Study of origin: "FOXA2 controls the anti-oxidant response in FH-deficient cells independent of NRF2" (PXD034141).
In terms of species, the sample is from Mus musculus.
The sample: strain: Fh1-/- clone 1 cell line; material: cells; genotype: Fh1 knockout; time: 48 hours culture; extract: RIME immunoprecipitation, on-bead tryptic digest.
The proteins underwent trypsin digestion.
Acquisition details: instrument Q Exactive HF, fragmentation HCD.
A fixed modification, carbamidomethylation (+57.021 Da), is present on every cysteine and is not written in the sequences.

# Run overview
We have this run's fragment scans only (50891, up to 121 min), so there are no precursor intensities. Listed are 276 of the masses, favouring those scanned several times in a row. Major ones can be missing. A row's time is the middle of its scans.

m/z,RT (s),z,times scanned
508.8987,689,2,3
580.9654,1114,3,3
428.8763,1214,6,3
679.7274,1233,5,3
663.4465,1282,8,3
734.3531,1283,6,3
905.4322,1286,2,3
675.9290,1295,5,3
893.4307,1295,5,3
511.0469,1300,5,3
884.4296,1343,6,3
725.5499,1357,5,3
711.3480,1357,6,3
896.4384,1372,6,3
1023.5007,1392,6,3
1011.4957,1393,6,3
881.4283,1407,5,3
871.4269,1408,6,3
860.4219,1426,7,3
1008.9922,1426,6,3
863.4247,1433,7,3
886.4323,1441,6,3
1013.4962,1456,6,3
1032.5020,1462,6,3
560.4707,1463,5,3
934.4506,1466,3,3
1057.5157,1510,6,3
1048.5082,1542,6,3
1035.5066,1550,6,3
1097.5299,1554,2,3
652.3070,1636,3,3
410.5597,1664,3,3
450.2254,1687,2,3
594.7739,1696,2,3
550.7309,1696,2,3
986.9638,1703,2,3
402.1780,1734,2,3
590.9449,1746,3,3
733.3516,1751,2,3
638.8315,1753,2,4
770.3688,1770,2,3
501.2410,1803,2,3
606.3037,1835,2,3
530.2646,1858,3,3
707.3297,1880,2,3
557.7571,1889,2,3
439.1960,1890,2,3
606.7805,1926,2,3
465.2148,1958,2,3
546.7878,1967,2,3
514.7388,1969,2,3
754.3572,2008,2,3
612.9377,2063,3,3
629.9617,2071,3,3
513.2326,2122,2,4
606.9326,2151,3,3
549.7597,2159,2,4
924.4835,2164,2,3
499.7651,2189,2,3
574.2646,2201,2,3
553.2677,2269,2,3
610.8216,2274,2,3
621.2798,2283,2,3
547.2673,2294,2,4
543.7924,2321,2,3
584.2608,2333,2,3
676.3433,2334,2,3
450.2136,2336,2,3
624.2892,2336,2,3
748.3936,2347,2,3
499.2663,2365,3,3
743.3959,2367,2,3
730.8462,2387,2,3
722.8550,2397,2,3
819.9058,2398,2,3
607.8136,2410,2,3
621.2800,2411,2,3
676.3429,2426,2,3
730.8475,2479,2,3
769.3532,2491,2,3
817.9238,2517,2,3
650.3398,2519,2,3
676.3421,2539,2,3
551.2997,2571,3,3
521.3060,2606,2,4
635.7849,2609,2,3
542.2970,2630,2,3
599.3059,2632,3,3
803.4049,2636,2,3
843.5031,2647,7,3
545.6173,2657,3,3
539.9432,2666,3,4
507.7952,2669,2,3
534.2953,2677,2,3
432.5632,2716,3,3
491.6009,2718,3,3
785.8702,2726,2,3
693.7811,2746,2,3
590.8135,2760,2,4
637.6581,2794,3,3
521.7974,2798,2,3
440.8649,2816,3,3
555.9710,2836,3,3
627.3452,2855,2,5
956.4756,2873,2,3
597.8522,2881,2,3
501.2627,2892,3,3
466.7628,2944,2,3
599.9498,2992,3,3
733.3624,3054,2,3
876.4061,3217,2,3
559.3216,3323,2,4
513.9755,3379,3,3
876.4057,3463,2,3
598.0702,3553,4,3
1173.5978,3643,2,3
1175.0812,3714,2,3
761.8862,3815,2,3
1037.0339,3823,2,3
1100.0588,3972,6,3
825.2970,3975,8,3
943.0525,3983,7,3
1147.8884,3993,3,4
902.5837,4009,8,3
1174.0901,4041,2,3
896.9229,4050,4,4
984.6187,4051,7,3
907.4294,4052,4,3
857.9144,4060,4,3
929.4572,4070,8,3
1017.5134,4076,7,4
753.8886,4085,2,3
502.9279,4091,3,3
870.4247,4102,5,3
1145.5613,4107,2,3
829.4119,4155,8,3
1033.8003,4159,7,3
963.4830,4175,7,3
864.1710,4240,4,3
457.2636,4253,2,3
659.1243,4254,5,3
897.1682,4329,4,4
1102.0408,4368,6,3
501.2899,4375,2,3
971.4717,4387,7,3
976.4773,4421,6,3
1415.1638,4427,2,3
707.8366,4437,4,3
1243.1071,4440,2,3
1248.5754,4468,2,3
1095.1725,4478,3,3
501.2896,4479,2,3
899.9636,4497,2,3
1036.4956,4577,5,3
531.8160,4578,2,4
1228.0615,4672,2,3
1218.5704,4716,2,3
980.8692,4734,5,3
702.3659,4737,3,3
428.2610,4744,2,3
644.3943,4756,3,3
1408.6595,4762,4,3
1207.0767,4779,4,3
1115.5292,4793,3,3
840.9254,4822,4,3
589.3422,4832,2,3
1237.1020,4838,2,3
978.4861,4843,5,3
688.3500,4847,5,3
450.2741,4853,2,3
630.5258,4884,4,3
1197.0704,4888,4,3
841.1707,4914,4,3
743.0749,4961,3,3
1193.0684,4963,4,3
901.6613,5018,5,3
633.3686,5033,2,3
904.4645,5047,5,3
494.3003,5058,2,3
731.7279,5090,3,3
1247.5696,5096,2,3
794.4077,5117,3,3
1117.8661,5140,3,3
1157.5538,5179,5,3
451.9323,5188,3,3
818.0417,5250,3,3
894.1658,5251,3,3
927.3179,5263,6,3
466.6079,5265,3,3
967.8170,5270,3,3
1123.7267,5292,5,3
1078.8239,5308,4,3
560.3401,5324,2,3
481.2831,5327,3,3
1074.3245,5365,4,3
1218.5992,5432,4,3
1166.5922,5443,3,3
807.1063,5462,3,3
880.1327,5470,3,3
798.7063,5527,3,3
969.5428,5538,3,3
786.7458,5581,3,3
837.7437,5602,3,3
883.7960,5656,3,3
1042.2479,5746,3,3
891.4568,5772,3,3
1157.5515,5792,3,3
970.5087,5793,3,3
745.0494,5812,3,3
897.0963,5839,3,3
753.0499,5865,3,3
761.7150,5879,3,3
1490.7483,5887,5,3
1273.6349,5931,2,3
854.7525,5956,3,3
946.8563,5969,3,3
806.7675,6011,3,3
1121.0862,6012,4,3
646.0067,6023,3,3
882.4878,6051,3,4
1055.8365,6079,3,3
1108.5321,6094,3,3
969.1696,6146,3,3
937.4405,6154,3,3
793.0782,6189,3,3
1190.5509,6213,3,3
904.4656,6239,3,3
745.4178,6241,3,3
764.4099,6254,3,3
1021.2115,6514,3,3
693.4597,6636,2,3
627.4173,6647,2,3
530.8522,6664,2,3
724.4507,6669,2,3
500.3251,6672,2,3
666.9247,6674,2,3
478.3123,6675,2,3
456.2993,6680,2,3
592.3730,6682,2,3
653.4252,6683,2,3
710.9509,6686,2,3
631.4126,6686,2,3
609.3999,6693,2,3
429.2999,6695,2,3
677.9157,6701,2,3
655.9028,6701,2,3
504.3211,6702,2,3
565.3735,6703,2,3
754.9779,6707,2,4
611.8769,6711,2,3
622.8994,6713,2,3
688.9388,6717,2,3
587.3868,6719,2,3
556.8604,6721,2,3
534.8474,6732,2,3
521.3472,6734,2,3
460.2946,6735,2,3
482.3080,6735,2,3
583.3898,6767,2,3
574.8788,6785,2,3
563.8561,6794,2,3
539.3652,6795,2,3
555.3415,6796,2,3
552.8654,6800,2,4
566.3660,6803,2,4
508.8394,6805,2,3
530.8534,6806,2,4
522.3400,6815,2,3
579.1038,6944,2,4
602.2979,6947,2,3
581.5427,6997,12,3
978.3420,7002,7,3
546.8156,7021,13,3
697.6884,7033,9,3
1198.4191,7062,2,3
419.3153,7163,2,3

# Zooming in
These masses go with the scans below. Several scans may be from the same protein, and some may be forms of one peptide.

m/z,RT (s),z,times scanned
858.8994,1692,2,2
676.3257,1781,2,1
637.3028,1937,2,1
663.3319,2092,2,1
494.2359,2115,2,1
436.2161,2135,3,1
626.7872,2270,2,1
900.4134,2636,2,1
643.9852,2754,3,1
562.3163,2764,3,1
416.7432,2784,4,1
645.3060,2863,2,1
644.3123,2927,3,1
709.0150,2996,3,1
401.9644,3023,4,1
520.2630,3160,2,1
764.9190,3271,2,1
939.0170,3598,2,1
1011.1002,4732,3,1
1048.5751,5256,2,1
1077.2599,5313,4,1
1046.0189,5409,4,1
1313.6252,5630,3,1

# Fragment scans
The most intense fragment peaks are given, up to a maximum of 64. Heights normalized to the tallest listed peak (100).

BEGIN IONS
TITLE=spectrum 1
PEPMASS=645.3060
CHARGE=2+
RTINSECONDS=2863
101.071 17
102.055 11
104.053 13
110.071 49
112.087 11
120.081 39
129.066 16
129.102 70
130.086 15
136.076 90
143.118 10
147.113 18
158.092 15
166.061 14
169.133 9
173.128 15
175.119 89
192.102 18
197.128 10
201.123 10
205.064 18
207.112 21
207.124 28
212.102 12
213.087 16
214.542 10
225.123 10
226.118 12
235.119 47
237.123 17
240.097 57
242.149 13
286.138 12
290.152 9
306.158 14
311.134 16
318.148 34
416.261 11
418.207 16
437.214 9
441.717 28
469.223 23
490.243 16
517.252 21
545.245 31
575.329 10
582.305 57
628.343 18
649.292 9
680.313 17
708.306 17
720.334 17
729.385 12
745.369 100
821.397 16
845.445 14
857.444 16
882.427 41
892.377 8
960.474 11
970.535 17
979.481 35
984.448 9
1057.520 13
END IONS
Peak assignments:
mz,ion
101.071,immonium Q
104.053,immonium M
110.071,immonium H
112.087,immonium R-NH3
136.076,immonium Y
158.092,y1-NH3+
175.119,y1+
207.124,PH-CO internal
212.102,a2+
235.119,PH internal
240.097,b2+
306.158,y2+
311.134,b3+
441.717,y6++
469.223,y3+
490.243,y7++
517.252,y8-NH3++
545.245,b5+
582.305,y4+
680.313,a6+
708.306,b6+
745.369,y5+
821.397,b7+
882.427,y6+
979.481,y7+
984.448,b8+
First choice: [Gln->pyro-Glu]-QQAPHYLYMR
ID confidence: 0.99

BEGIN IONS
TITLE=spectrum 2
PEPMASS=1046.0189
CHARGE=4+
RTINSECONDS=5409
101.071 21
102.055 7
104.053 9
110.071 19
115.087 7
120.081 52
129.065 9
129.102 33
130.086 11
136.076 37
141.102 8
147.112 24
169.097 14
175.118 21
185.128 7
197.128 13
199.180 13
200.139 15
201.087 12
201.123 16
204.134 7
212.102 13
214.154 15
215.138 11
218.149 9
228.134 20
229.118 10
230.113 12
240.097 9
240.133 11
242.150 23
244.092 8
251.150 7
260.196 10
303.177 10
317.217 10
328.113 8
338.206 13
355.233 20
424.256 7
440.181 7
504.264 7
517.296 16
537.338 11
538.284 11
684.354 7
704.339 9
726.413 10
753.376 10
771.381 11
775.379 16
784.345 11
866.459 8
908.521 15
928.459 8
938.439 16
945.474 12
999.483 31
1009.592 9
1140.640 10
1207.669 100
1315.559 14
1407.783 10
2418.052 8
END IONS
Peak assignments:
mz,ion
101.071,immonium Q
102.055,immonium E
104.053,immonium M
120.081,immonium F
129.102,y1-H2O+
130.086,y1-NH3+
136.076,immonium Y
147.112,y1+
212.102,AAS-H2O internal
230.113,AAS internal
240.133,PAA internal
260.196,y2+
504.264,y4+
704.339,y6+
726.413,b6+
775.379,y7+
938.439,y8+
1009.592,b9+
1140.640,b10+
1315.559,y11+
First choice: LKQLQDLVAMVQDDDATQVVVPAASNLDDFYAAEEDIK as its M+3 isotope
ID confidence: 0.75
Other possibilities: LKQLQDLVAMVQDDDATQVVVPAASN[Deamidated]LDDFYAAEEDIK as its M+2 isotope, 0.10; other, 0.15
Either deamidation, or the instrument picked a heavier isotope.

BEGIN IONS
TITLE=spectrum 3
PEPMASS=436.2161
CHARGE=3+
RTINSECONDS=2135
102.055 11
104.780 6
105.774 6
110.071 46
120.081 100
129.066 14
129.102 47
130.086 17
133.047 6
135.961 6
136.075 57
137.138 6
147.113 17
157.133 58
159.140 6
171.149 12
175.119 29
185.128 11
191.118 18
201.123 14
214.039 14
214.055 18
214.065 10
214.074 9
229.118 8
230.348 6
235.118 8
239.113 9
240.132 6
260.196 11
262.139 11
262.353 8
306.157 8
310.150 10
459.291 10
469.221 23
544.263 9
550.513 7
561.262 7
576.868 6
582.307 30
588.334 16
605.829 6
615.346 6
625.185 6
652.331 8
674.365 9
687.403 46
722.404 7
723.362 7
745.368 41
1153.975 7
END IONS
Relative to scan 1, this peptide measures about 17.03 Da heavier. Recurring here: scan 1's y1+, y2+, y3+, y4+ and y5+.
Peak assignments:
mz,ion
110.071,immonium H
136.075,immonium Y
175.119,y1+
239.113,b2-H2O+
306.157,y2+
310.150,b3-H2O+
469.221,y3+
544.263,b5-H2O+
582.307,y4+
745.368,y5+
First choice: QQAPHYLYMR
ID confidence: 0.99

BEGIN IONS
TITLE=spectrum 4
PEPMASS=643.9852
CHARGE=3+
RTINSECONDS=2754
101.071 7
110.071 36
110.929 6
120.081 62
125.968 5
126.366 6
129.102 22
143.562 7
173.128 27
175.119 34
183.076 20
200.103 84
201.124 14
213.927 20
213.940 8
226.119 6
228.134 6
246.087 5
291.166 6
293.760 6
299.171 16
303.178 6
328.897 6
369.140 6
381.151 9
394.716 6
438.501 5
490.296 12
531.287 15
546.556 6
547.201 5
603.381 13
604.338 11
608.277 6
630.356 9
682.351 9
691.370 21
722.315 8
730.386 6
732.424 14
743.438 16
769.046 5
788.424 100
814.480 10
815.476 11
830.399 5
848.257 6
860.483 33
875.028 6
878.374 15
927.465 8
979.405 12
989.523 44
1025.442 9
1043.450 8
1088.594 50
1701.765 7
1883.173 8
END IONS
Peak assignments:
mz,ion
101.071,immonium Q
110.071,immonium H
120.081,immonium F
175.119,y1+
303.178,y2+
381.151,b3+
394.716,y7++
604.338,y5+
608.277,b5+
691.370,y6+
722.315,b6+
788.424,y7+
878.374,b8-H2O+
1025.442,b9-H2O+
1043.450,b9+
First choice: DQHLNNSSFVPSTSLQR
ID confidence: 0.99
Likely co-fragmented peptide: AQVEQELTTLR [z=2] - b2+ 200.103, b3+ 299.171, y4+ 490.296, y5+ 603.381, y6+ 732.424, y7+ 860.483, y8+ 989.523, y9+ 1088.594

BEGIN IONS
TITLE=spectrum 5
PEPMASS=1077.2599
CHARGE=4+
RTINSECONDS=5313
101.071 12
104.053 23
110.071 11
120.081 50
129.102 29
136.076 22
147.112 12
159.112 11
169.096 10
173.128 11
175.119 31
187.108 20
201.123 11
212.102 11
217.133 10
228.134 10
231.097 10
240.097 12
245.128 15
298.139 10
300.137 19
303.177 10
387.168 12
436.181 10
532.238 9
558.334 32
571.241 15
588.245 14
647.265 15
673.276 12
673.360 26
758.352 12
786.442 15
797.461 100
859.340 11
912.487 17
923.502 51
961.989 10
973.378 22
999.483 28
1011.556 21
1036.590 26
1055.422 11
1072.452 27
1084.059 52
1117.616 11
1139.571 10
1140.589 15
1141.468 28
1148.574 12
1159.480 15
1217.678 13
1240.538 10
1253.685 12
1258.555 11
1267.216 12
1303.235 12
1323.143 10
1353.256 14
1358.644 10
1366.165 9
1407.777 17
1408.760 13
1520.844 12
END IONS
Peak assignments:
mz,ion
101.071,immonium Q
104.053,immonium M
110.071,immonium H
120.081,immonium F
159.112,a2+
169.096,b2-H2O+
173.128,TV-CO internal
175.119,y1+
187.108,b2+
201.123,TV internal
217.133,PF-CO internal
245.128,PF internal
298.139,b3-H2O+
436.181,SSNF internal
532.238,PFATD internal
558.334,y5+
647.265,PFATDD internal
673.276,b6+
673.360,y6+
786.442,y7+
859.340,b8+
923.502,y8+
961.989,y18++
973.378,b9+
1036.590,y9+
1055.422,b10-NH3+
1072.452,b10+
1084.059,y20++
1139.571,y21-H2O++
1141.468,b11-H2O+
1148.574,y21++
1159.480,b11+
1240.538,b12-H2O+
1258.555,b12+
1366.165,y25++
1407.777,y13+
1520.844,y14+
First choice: VSEQNDADNVSVMSVSSNFEPFATDDLGNTVIHLDQALAR
ID confidence: 0.90

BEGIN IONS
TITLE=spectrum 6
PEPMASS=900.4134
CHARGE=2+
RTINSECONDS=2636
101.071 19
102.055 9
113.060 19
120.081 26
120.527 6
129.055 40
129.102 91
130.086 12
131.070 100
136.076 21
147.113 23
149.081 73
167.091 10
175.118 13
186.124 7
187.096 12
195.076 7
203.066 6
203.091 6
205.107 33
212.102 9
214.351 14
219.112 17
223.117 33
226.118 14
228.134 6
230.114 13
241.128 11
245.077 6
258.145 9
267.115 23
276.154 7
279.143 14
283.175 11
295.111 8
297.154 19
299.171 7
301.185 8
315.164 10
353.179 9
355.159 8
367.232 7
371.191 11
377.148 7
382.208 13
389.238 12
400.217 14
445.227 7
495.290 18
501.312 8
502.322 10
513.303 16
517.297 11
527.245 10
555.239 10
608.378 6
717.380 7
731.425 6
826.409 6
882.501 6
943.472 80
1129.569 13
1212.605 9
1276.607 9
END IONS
Peak assignments:
mz,ion
101.071,immonium Q
102.055,immonium E
129.102,y1-H2O+
130.086,y1-NH3+
136.076,immonium Y
147.113,y1+
258.145,y2-H2O+
267.115,a2+
276.154,y2+
295.111,b2+
355.159,PEQ internal
377.148,TQM[Oxidation] internal
389.238,y3+
555.239,PEQAE internal
717.380,y6+
943.472,y8+
1129.569,y10+
1212.605,y11-CH4SO+
1276.607,y11+
First choice: YMTQM[Oxidation]SVPEQAELEK
ID confidence: 0.99

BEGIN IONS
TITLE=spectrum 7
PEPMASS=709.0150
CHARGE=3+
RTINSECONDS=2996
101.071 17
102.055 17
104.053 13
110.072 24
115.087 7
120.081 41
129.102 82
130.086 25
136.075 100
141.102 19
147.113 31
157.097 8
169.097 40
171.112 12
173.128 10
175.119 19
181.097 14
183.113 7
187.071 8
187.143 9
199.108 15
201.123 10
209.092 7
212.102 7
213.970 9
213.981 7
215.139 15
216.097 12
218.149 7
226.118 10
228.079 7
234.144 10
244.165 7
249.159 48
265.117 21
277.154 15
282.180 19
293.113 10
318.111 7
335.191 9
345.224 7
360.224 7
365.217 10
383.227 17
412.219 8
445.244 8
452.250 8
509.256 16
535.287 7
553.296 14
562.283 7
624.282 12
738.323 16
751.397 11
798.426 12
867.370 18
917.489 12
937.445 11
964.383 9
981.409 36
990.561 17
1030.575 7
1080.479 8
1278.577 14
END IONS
Peak assignments:
mz,ion
102.055,immonium E
129.102,y1-H2O+
130.086,y1-NH3+
136.075,immonium Y
147.113,y1+
234.144,y2+
249.159,a2+
277.154,b2+
282.180,LPA internal
335.191,y3+
383.227,PAIT internal
412.219,PTVN internal
445.244,b4+
509.256,y5+
624.282,y6+
738.323,y7+
867.370,y8+
964.383,y9-NH3+
981.409,y9+
1080.479,y10+
1278.577,y12+
First choice: YLPAITSTPTVNENDSSTSK
ID confidence: 0.99

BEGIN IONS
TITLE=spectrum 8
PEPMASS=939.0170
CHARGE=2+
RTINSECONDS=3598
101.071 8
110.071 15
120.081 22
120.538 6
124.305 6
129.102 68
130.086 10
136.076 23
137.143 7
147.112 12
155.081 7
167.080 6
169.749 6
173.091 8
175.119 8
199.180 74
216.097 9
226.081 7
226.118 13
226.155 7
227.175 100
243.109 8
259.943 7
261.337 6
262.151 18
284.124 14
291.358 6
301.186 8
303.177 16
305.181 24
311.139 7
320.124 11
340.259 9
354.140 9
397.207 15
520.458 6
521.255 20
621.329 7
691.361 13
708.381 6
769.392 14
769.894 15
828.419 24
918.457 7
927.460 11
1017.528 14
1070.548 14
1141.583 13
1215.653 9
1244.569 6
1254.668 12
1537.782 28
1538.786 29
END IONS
Peak assignments:
mz,ion
110.071,immonium H
129.102,y1-H2O+
130.086,y1-NH3+
147.112,y1+
155.081,PG internal
199.180,a2+
227.175,b2+
284.124,PGE internal
305.181,y3+
340.259,b3+
397.207,LPGE internal
521.255,y5+
691.361,y7+
769.392,y14++
769.894,y14++ isotope
828.419,y8+
1070.548,y9+
1141.583,y10+
1254.668,y11+
1537.782,y14+
1538.786,y14+ isotope
First choice: LLLPGELAK[Glutaryl]HAVSEGTK
ID confidence: 0.90

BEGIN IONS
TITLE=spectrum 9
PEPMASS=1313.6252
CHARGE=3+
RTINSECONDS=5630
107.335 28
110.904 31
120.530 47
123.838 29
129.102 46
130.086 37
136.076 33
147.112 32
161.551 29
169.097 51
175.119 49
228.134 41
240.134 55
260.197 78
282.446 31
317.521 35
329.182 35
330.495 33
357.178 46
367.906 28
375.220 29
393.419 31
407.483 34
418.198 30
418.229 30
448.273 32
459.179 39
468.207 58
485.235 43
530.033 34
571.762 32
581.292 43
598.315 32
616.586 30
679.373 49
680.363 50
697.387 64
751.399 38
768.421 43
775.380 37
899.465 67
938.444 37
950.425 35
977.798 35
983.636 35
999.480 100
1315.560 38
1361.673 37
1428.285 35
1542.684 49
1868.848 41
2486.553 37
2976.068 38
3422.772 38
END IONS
Peak assignments:
mz,ion
129.102,y1-H2O+
130.086,y1-NH3+
136.076,immonium Y
147.112,y1+
169.097,PA internal
228.134,VQ internal
240.134,PAA internal
260.197,y2+
329.182,TQV internal
357.178,LQD internal
375.220,y3+
468.207,b4-NH3+
485.235,b4+
581.292,b5-NH3+
598.315,b5+
679.373,b6-H2O+
680.363,b6-NH3+
697.387,b6+
751.399,b7-NH3+
768.421,b7+
775.380,y7+
899.465,b8+
938.444,y8+
1315.560,y11+
1542.684,b14+
1868.848,y17+
First choice: QLQDLVAMVQDDDATQVVVPAASNLDDFYAAEEDIK as its M+2 isotope
ID confidence: 0.75
Other possibilities: QLQDLVAMVQDDDATQ[Deamidated]VVVPAASNLDDFYAAEEDIK as its M+1 isotope, 0.05; QLQDLVAMVQ[Deamidated]DDDATQVVVPAASNLDDFYAAEEDIK as its M+1 isotope, 0.05
Either deamidation, or the instrument picked a heavier isotope.

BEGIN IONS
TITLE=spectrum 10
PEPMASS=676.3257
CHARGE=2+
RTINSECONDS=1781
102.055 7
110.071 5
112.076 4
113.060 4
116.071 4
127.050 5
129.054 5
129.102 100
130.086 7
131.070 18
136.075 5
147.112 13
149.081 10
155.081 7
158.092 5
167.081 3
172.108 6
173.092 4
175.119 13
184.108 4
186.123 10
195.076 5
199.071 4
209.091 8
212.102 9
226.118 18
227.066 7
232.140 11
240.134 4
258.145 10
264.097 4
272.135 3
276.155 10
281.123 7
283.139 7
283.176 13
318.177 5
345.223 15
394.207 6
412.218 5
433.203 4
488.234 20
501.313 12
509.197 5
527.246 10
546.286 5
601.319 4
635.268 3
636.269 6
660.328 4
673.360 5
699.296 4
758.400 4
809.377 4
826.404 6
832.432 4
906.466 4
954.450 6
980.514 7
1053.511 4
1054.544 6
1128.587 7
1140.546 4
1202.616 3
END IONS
Peak assignments:
mz,ion
102.055,immonium E
110.071,immonium H
129.102,y1-H2O+
130.086,y1-NH3+
147.112,y1+
184.108,a2+
195.076,b2-NH3+
212.102,b2+
258.145,y2-H2O+
276.155,y2+
281.123,b3-H2O+
488.234,y4+
601.319,y5+
954.450,y8+
1053.511,y9+
1140.546,y10+
First choice: NPSVSEHLPDEK
ID confidence: 0.99

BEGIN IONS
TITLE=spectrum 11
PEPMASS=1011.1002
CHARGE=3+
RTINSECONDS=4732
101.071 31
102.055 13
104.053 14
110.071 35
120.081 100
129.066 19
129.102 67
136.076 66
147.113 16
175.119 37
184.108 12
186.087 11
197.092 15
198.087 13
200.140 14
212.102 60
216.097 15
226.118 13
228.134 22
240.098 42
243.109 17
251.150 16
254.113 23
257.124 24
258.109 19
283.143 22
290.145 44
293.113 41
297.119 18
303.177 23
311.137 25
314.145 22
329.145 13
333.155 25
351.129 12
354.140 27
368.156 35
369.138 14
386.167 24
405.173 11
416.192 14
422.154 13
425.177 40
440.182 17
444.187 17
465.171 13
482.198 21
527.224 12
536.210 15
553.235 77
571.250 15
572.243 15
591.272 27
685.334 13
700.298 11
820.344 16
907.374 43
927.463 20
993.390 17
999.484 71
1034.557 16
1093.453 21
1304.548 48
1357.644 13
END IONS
Peak assignments:
mz,ion
101.071,immonium Q
102.055,immonium E
104.053,immonium M
110.071,immonium H
120.081,immonium F
175.119,y1+
198.087,b2-H2O+
212.102,GGP internal
216.097,b2+
290.145,y2+
405.173,y3+
591.272,y5+
820.344,y7+
907.374,y8+
1093.453,y9+
1304.548,y11+
First choice: [Carbamyl]-ATGGGPFEEVMHDQDLPNWSNDSVDDR
ID confidence: 0.35
Other possibilities: other, 0.65

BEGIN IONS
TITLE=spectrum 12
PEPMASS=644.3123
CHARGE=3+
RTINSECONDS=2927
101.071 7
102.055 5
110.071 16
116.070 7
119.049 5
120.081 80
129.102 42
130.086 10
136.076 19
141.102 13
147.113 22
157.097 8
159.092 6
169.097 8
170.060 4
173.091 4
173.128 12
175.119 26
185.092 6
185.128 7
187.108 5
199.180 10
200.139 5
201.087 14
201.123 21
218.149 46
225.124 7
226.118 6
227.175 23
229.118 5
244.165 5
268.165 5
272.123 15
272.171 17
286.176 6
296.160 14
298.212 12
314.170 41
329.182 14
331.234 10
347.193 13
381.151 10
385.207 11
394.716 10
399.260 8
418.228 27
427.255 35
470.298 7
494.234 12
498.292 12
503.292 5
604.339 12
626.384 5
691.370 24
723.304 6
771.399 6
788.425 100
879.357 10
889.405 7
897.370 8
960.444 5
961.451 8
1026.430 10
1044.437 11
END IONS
Relative to scan 4, the neutral mass is about 0.98 Da heavier. The peaks in common include that scan's b3+, y1+, y5+, y6+, y7+ and y7++. Moved by the same mass: that scan's b6+ to 723.304, b9+ to 1044.437.
Peak assignments:
mz,ion
101.071,immonium Q
110.071,immonium H
120.081,immonium F
175.119,y1+
329.182,SLQ internal
381.151,b3+
385.207,VPST internal
394.716,y7++
494.234,b4+
503.292,y4+
604.339,y5+
691.370,y6+
723.304,b6+
771.399,y7-NH3+
788.425,y7+
879.357,b8-H2O+
897.370,b8+
1026.430,b9-H2O+
1044.437,b9+
First choice: DQHLNN[Deamidated]SSFVPSTSLQR
ID confidence: 0.55
Other possibilities: DQHLN[Deamidated]NSSFVPSTSLQR, 0.40
The fragments leave the site open.

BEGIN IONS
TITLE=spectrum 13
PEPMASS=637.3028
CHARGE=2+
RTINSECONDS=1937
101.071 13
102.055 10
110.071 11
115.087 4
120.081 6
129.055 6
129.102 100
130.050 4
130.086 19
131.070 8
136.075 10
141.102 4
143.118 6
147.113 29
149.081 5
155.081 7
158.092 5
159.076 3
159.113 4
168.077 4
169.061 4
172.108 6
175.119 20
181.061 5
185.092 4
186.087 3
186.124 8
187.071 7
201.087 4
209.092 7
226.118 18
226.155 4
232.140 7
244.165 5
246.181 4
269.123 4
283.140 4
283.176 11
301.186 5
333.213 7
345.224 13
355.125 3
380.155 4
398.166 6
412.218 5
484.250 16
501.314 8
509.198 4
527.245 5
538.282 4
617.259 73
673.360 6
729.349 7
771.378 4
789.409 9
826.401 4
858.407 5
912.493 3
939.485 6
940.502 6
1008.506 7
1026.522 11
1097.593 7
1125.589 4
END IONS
Peak assignments:
mz,ion
101.071,a1+
158.092,a2+
168.077,b2-H2O+
169.061,b2-NH3+
175.119,y1+
186.087,b2+
269.123,b3-H2O+
398.166,b4-NH3+
484.250,y4+
771.378,y6+
858.407,y7+
First choice: QGTQSTWPPDR as its M+1 isotope
ID confidence: 0.90

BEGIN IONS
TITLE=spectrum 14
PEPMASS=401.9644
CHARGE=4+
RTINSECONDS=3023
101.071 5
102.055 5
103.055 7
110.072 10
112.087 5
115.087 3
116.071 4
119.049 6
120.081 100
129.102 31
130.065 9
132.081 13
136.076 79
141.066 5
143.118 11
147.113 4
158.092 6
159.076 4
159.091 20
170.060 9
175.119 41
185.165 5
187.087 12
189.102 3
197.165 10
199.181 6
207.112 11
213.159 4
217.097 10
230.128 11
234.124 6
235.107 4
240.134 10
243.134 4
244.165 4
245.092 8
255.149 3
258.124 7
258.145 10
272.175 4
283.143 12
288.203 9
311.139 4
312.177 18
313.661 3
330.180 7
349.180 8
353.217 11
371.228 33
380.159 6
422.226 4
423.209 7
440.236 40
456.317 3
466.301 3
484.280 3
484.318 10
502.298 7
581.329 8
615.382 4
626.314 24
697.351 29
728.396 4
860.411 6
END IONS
Peak assignments:
mz,ion
101.071,immonium Q
102.055,immonium E
110.072,immonium H
112.087,immonium R-NH3
120.081,immonium F
136.076,immonium Y
158.092,y1-NH3+
159.091,immonium W
175.119,y1+
207.112,YA-CO internal
230.128,AW-CO internal
235.107,YA internal
240.134,b2-H2O+
243.134,EL internal
258.124,AW internal
258.145,b2+
283.143,FY-CO internal
311.139,FY internal
312.177,y2+
313.661,y4++
349.180,y5++
353.217,b3-H2O+
371.228,b3+
422.226,y3-H2O+
423.209,y3-NH3+
440.236,y3+
466.301,b4-H2O+
581.329,b5-NH3+
626.314,y4+
697.351,y5+
728.396,b6-NH3+
860.411,y6+
First choice: KELLNFYAWQHR
ID confidence: 0.99

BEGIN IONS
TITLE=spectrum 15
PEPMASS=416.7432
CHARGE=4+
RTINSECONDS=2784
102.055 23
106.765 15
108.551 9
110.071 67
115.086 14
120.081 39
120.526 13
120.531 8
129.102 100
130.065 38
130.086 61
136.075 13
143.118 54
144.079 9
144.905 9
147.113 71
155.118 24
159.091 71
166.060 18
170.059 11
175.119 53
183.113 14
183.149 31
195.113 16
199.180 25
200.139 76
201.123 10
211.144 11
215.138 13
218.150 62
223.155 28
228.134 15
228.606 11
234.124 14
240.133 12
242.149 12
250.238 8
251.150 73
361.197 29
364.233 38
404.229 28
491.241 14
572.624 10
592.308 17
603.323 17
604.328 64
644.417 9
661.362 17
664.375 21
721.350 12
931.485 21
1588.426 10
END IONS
Peak assignments:
mz,ion
102.055,immonium E
110.071,immonium H
129.102,y1-H2O+
130.086,y1-NH3+
147.113,y1+
159.091,immonium W
199.180,a2+
200.139,y2-H2O+
201.123,y2-NH3+
218.150,y2+
364.233,b3+
404.229,y3+
592.308,y5+
721.350,y6+
931.485,y8+
First choice: LLHLQKPLESTWAK
ID confidence: 0.90
Other possibilities: LHLLQKPLESTWAK, 0.05
The peaks leave doubt about the order of one residue pair.

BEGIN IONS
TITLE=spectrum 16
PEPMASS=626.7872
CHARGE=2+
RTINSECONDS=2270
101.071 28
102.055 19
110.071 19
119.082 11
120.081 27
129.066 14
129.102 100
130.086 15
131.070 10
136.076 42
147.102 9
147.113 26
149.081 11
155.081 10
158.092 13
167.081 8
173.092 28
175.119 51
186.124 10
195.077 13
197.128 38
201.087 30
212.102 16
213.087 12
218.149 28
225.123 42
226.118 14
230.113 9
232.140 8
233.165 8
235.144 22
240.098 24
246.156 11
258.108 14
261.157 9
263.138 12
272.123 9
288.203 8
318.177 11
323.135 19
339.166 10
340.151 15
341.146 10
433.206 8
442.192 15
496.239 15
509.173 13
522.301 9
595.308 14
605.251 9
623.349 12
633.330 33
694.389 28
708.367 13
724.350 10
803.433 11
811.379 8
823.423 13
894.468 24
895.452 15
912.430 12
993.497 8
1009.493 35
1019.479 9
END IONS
Peak assignments:
mz,ion
101.071,immonium Q
102.055,immonium E
129.102,y1-H2O+
130.086,y1-NH3+
136.076,immonium Y
147.113,y1+
195.077,b2-H2O+
213.087,b2+
218.149,y2+
323.135,b3-H2O+
341.146,b3+
442.192,b4+
496.239,y4+
595.308,y5+
724.350,y6+
811.379,y7+
912.430,y8+
First choice: [Gln->pyro-Glu]-QTQTSEVYDAK
ID confidence: 0.99

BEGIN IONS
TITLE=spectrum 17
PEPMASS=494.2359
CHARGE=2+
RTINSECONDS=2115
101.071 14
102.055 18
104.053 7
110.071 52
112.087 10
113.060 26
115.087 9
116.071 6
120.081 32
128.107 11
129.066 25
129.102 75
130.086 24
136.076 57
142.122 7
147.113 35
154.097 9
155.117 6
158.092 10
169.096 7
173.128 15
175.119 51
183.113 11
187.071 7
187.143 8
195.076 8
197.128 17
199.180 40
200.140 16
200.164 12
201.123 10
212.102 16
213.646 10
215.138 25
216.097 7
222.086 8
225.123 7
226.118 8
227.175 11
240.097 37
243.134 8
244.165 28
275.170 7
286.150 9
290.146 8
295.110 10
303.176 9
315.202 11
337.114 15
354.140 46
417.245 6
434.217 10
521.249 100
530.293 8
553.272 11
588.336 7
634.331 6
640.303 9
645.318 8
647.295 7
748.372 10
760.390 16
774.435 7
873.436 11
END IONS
Peak assignments:
mz,ion
101.071,immonium Q
104.053,immonium M
112.087,immonium R-NH3
158.092,y1-NH3+
175.119,y1+
212.102,a2+
222.086,b2-H2O+
240.097,b2+
286.150,y2-NH3+
303.176,y2+
337.114,b3-NH3+
354.140,b3+
434.217,y3+
521.249,y4+
634.331,y5+
748.372,y6+
First choice: [Gln->pyro-Glu]-QQNISMQR
ID confidence: 0.99

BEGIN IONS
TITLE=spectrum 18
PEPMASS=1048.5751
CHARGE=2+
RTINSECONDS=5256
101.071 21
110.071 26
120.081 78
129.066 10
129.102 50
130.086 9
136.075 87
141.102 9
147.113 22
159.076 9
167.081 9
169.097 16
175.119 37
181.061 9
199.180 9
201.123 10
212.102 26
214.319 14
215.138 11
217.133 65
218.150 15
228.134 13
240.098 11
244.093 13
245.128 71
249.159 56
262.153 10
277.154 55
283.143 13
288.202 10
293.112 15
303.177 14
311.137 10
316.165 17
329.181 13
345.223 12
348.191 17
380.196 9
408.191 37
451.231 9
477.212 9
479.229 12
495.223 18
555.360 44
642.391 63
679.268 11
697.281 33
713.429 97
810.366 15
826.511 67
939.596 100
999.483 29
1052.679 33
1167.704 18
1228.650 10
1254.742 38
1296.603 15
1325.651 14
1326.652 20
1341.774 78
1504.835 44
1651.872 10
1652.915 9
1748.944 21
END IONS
Peak assignments:
mz,ion
120.081,immonium F
136.075,immonium Y
141.102,AP-CO internal
159.076,AS internal
169.097,AP internal
175.119,y1+
217.133,PF-CO internal
245.128,PF internal
249.159,a2+
277.154,b2+
283.143,FY-CO internal
288.202,y2+
311.137,FY internal
316.165,APF internal
345.223,y3+
348.191,b3+
408.191,PFY internal
479.229,YAPF internal
495.223,PFYS internal
555.360,y5+
642.391,y6+
697.281,PFYSSD internal
713.429,y7+
826.511,y8+
939.596,y9+
1052.679,y10+
1167.704,y11+
1254.742,y12+
1341.774,y13+
1504.835,y14+
1748.944,y16+
First choice: LYAPFYSSDILIASPLGLR
ID confidence: 0.99

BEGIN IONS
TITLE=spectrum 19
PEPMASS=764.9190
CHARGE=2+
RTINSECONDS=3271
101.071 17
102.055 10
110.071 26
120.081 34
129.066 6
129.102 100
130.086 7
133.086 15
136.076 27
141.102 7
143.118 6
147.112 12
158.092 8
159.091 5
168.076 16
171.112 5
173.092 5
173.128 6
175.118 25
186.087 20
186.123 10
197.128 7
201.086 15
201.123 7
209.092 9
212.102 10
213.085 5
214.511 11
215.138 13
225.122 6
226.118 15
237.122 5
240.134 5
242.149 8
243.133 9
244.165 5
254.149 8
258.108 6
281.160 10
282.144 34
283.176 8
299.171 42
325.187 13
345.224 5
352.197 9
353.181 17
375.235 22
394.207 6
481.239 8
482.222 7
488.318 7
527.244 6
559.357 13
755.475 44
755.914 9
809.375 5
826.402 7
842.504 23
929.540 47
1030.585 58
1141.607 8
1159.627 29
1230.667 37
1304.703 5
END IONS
Peak assignments:
mz,ion
101.071,a1+
102.055,immonium E
143.118,GL-CO internal
158.092,a2+
168.076,b2-H2O+
171.112,GL internal
173.092,AE-CO internal
173.128,IS-CO internal
175.118,y1+
186.087,b2+
197.128,PV internal
201.086,AE internal
201.123,IS internal
242.149,GLA internal
281.160,b3-H2O+
282.144,b3-NH3+
299.171,b3+
352.197,b4-H2O+
353.181,b4-NH3+
375.235,y3+
481.239,b5-H2O+
482.222,b5-NH3+
488.318,y4+
559.357,y5+
755.475,y7+
755.914,p-H2O++
842.504,y8+
929.540,y9+
1030.585,y10+
1159.627,y11+
1230.667,y12+
First choice: QGLAETSSPVAISLR
ID confidence: 0.99

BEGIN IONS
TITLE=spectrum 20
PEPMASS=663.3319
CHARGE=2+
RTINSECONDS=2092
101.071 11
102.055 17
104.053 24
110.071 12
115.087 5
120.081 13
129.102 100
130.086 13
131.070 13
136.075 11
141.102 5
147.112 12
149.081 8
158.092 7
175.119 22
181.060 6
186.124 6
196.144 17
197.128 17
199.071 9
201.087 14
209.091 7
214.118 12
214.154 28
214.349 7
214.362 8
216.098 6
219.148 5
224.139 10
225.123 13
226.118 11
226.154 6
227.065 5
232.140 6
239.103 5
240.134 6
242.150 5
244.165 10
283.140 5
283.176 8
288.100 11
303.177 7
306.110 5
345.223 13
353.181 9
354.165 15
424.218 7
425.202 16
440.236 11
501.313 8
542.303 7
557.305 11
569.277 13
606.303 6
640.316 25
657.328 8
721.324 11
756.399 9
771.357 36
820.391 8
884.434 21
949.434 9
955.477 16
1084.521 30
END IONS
Peak assignments:
mz,ion
101.071,a1+
102.055,immonium E
104.053,immonium M
110.071,immonium H
158.092,y1-NH3+
175.119,y1+
201.087,EA internal
214.154,a2+
224.139,b2-H2O+
225.123,b2-NH3+
242.150,b2+
303.177,y2+
353.181,b3-H2O+
354.165,b3-NH3+
424.218,b4-H2O+
425.202,b4-NH3+
440.236,y3+
569.277,y4+
640.316,y5+
771.357,y6+
884.434,y7+
955.477,y8+
1084.521,y9+
First choice: QLEALMAEHQR
ID confidence: 0.99

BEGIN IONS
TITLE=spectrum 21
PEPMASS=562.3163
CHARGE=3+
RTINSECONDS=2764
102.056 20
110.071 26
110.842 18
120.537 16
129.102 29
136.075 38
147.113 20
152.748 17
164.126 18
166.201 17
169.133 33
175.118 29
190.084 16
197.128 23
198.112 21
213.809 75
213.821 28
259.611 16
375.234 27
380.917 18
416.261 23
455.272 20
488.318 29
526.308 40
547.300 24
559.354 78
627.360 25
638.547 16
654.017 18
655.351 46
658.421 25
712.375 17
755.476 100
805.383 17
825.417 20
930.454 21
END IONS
Relative to scan 19, this peptide measures about 156.10 Da heavier. Shared peaks include scan 19's y1+, y3+, y4+, y5+ and y7+. Shifted by that mass: scan 19's b3+ to 455.272 (b4+ here).
Peak assignments:
mz,ion
102.056,immonium E
169.133,PV-CO internal
175.118,y1+
197.128,PV internal
375.234,y3+
455.272,b4+
488.318,y4+
526.308,b5+
559.354,y5+
627.360,a6+
655.351,b6+
658.421,y6+
755.476,y7+
825.417,b8-H2O+
930.454,b9+
First choice: RQGLAETSSPVAISLR
ID confidence: 0.99

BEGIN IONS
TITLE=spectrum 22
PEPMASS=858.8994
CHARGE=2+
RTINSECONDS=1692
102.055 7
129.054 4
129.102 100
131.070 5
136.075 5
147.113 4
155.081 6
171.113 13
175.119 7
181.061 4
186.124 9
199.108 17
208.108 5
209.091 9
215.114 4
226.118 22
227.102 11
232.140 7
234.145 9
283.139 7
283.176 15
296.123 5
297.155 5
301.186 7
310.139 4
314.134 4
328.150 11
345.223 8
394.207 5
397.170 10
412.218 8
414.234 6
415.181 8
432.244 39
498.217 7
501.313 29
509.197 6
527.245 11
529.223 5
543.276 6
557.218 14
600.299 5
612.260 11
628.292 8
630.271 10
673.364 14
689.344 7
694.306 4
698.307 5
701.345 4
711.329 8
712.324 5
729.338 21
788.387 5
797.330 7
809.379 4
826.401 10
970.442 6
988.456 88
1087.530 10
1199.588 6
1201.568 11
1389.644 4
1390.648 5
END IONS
Peak assignments:
mz,ion
102.055,immonium E
129.102,y1-H2O+
147.113,y1+
171.113,a2+
199.108,b2+
209.091,PE-H2O internal
227.102,PE internal
234.145,y2+
296.123,PES-H2O internal
310.139,b3-H2O+
314.134,PES internal
328.150,b3+
397.170,b4-H2O+
412.218,TNVP internal
414.234,y4-H2O+
415.181,b4+
432.244,y4+
498.217,b5-H2O+
529.223,PESTN internal
543.276,y5-H2O+
557.218,PSDQE internal
612.260,b6-H2O+
628.292,PESTNV internal
630.271,b6+
689.344,y6+
701.345,a7+
711.329,b7-H2O+
729.338,b7+
826.401,b8+
970.442,y9-H2O+
988.456,y9+
1087.530,y10+
1201.568,y11+
1389.644,y13+
1390.648,y13+ isotope
First choice: TPESTNVPSDQEPTSK
ID confidence: 0.99

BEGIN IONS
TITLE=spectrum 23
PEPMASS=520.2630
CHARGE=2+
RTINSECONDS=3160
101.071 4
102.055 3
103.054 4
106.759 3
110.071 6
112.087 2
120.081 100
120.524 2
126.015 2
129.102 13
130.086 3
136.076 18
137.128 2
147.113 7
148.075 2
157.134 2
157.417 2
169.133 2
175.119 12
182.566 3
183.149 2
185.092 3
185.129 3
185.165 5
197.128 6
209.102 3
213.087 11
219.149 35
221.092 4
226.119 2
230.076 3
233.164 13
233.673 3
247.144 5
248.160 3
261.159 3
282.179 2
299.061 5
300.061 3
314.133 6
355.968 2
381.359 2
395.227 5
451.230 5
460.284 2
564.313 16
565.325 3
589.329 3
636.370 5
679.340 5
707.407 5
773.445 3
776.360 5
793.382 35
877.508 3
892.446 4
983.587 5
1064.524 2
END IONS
Peak assignments:
mz,ion
102.055,immonium E
112.087,immonium R-NH3
120.081,immonium F
175.119,y1+
219.149,a2+
230.076,ND internal
233.164,IF-CO internal
247.144,b2+
261.159,IF internal
451.230,y3+
564.313,y4+
679.340,y5+
776.360,y6-NH3+
793.382,y6+
892.446,y7+
First choice: FVNDIFER
ID confidence: 0.99

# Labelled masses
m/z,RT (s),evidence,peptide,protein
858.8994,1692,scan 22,TPESTNVPSDQEPTSK,Pcm1
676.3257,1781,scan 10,NPSVSEHLPDEK,Pcm1
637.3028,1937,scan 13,QGTQSTWPPDR as its M+1 isotope,Rrp7a
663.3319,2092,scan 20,QLEALMAEHQR,Pcm1
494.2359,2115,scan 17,[Gln->pyro-Glu]-QQNISMQR,Pcm1
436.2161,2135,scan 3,QQAPHYLYMR,Rrp7a
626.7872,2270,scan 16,[Gln->pyro-Glu]-QTQTSEVYDAK,Pcm1
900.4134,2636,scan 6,YMTQM[Oxidation]SVPEQAELEK,Pcm1
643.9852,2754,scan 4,DQHLNNSSFVPSTSLQR,Pcm1
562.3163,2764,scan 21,RQGLAETSSPVAISLR,Pcm1
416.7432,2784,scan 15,LLHLQKPLESTWAK,Utp25
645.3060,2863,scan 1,[Gln->pyro-Glu]-QQAPHYLYMR,Rrp7a
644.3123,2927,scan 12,DQHLNN[Deamidated]SSFVPSTSLQR (site uncertain),Pcm1
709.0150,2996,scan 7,YLPAITSTPTVNENDSSTSK,Pcm1
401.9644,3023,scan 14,KELLNFYAWQHR,Rrp7a
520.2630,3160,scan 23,FVNDIFER,H2bc7 (or a close relative)
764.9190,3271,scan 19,QGLAETSSPVAISLR,Pcm1
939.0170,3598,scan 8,LLLPGELAK[Glutaryl]HAVSEGTK,H2bc7 (or a close relative)
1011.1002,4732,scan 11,[Carbamyl]-ATGGGPFEEVMHDQDLPNWSNDSVDDR (only a guess),"Pcm1, if the peptide is right"
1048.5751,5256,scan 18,LYAPFYSSDILIASPLGLR,Utp25
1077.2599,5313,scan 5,VSEQNDADNVSVMSVSSNFEPFATDDLGNTVIHLDQALAR,Pcm1
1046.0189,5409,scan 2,LKQLQDLVAMVQDDDATQVVVPAASNLDDFYAAEEDIK as its M+3 isotope (uncertain),Pcm1
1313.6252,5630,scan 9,QLQDLVAMVQDDDATQVVVPAASNLDDFYAAEEDIK as its M+2 isotope (uncertain),Pcm1

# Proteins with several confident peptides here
- Scans 1, 3, 13 and 14: 3 peptides of Ribosomal RNA-processing protein 7 homolog A (Rrp7a, Q9D1C9). These scans cover residues 34-43, 49-59 and 236-247 of its 280 residues.
- Scans 2, 4, 5, 6, 7, 9, 10, 12, 16, 17, 19, 20, 21 and 22: 13 peptides of Pericentriolar material 1 protein (Pcm1, Q9R0L6). These scans cover residues 88-102, 382-393, 422-438, 670-707, 786-805, 840-866, 970-977, 1482-1521, 1749-1759 and 1847-1862 of its 2025 residues. Scan 11 may belong here too.
- Scans 8 and 23: 2 peptides of Histone H2B type 1-F/J/L (H2bc7, P10853). These scans cover residues 66-73 and 101-117 of its 126 residues. Each could also come from a close relative.
- Scans 15 and 18: 2 peptides of U3 small nucleolar RNA-associated protein 25 homolog (Utp25, Q8BTT6). These scans cover residues 262-275 and 454-472 of its 772 residues.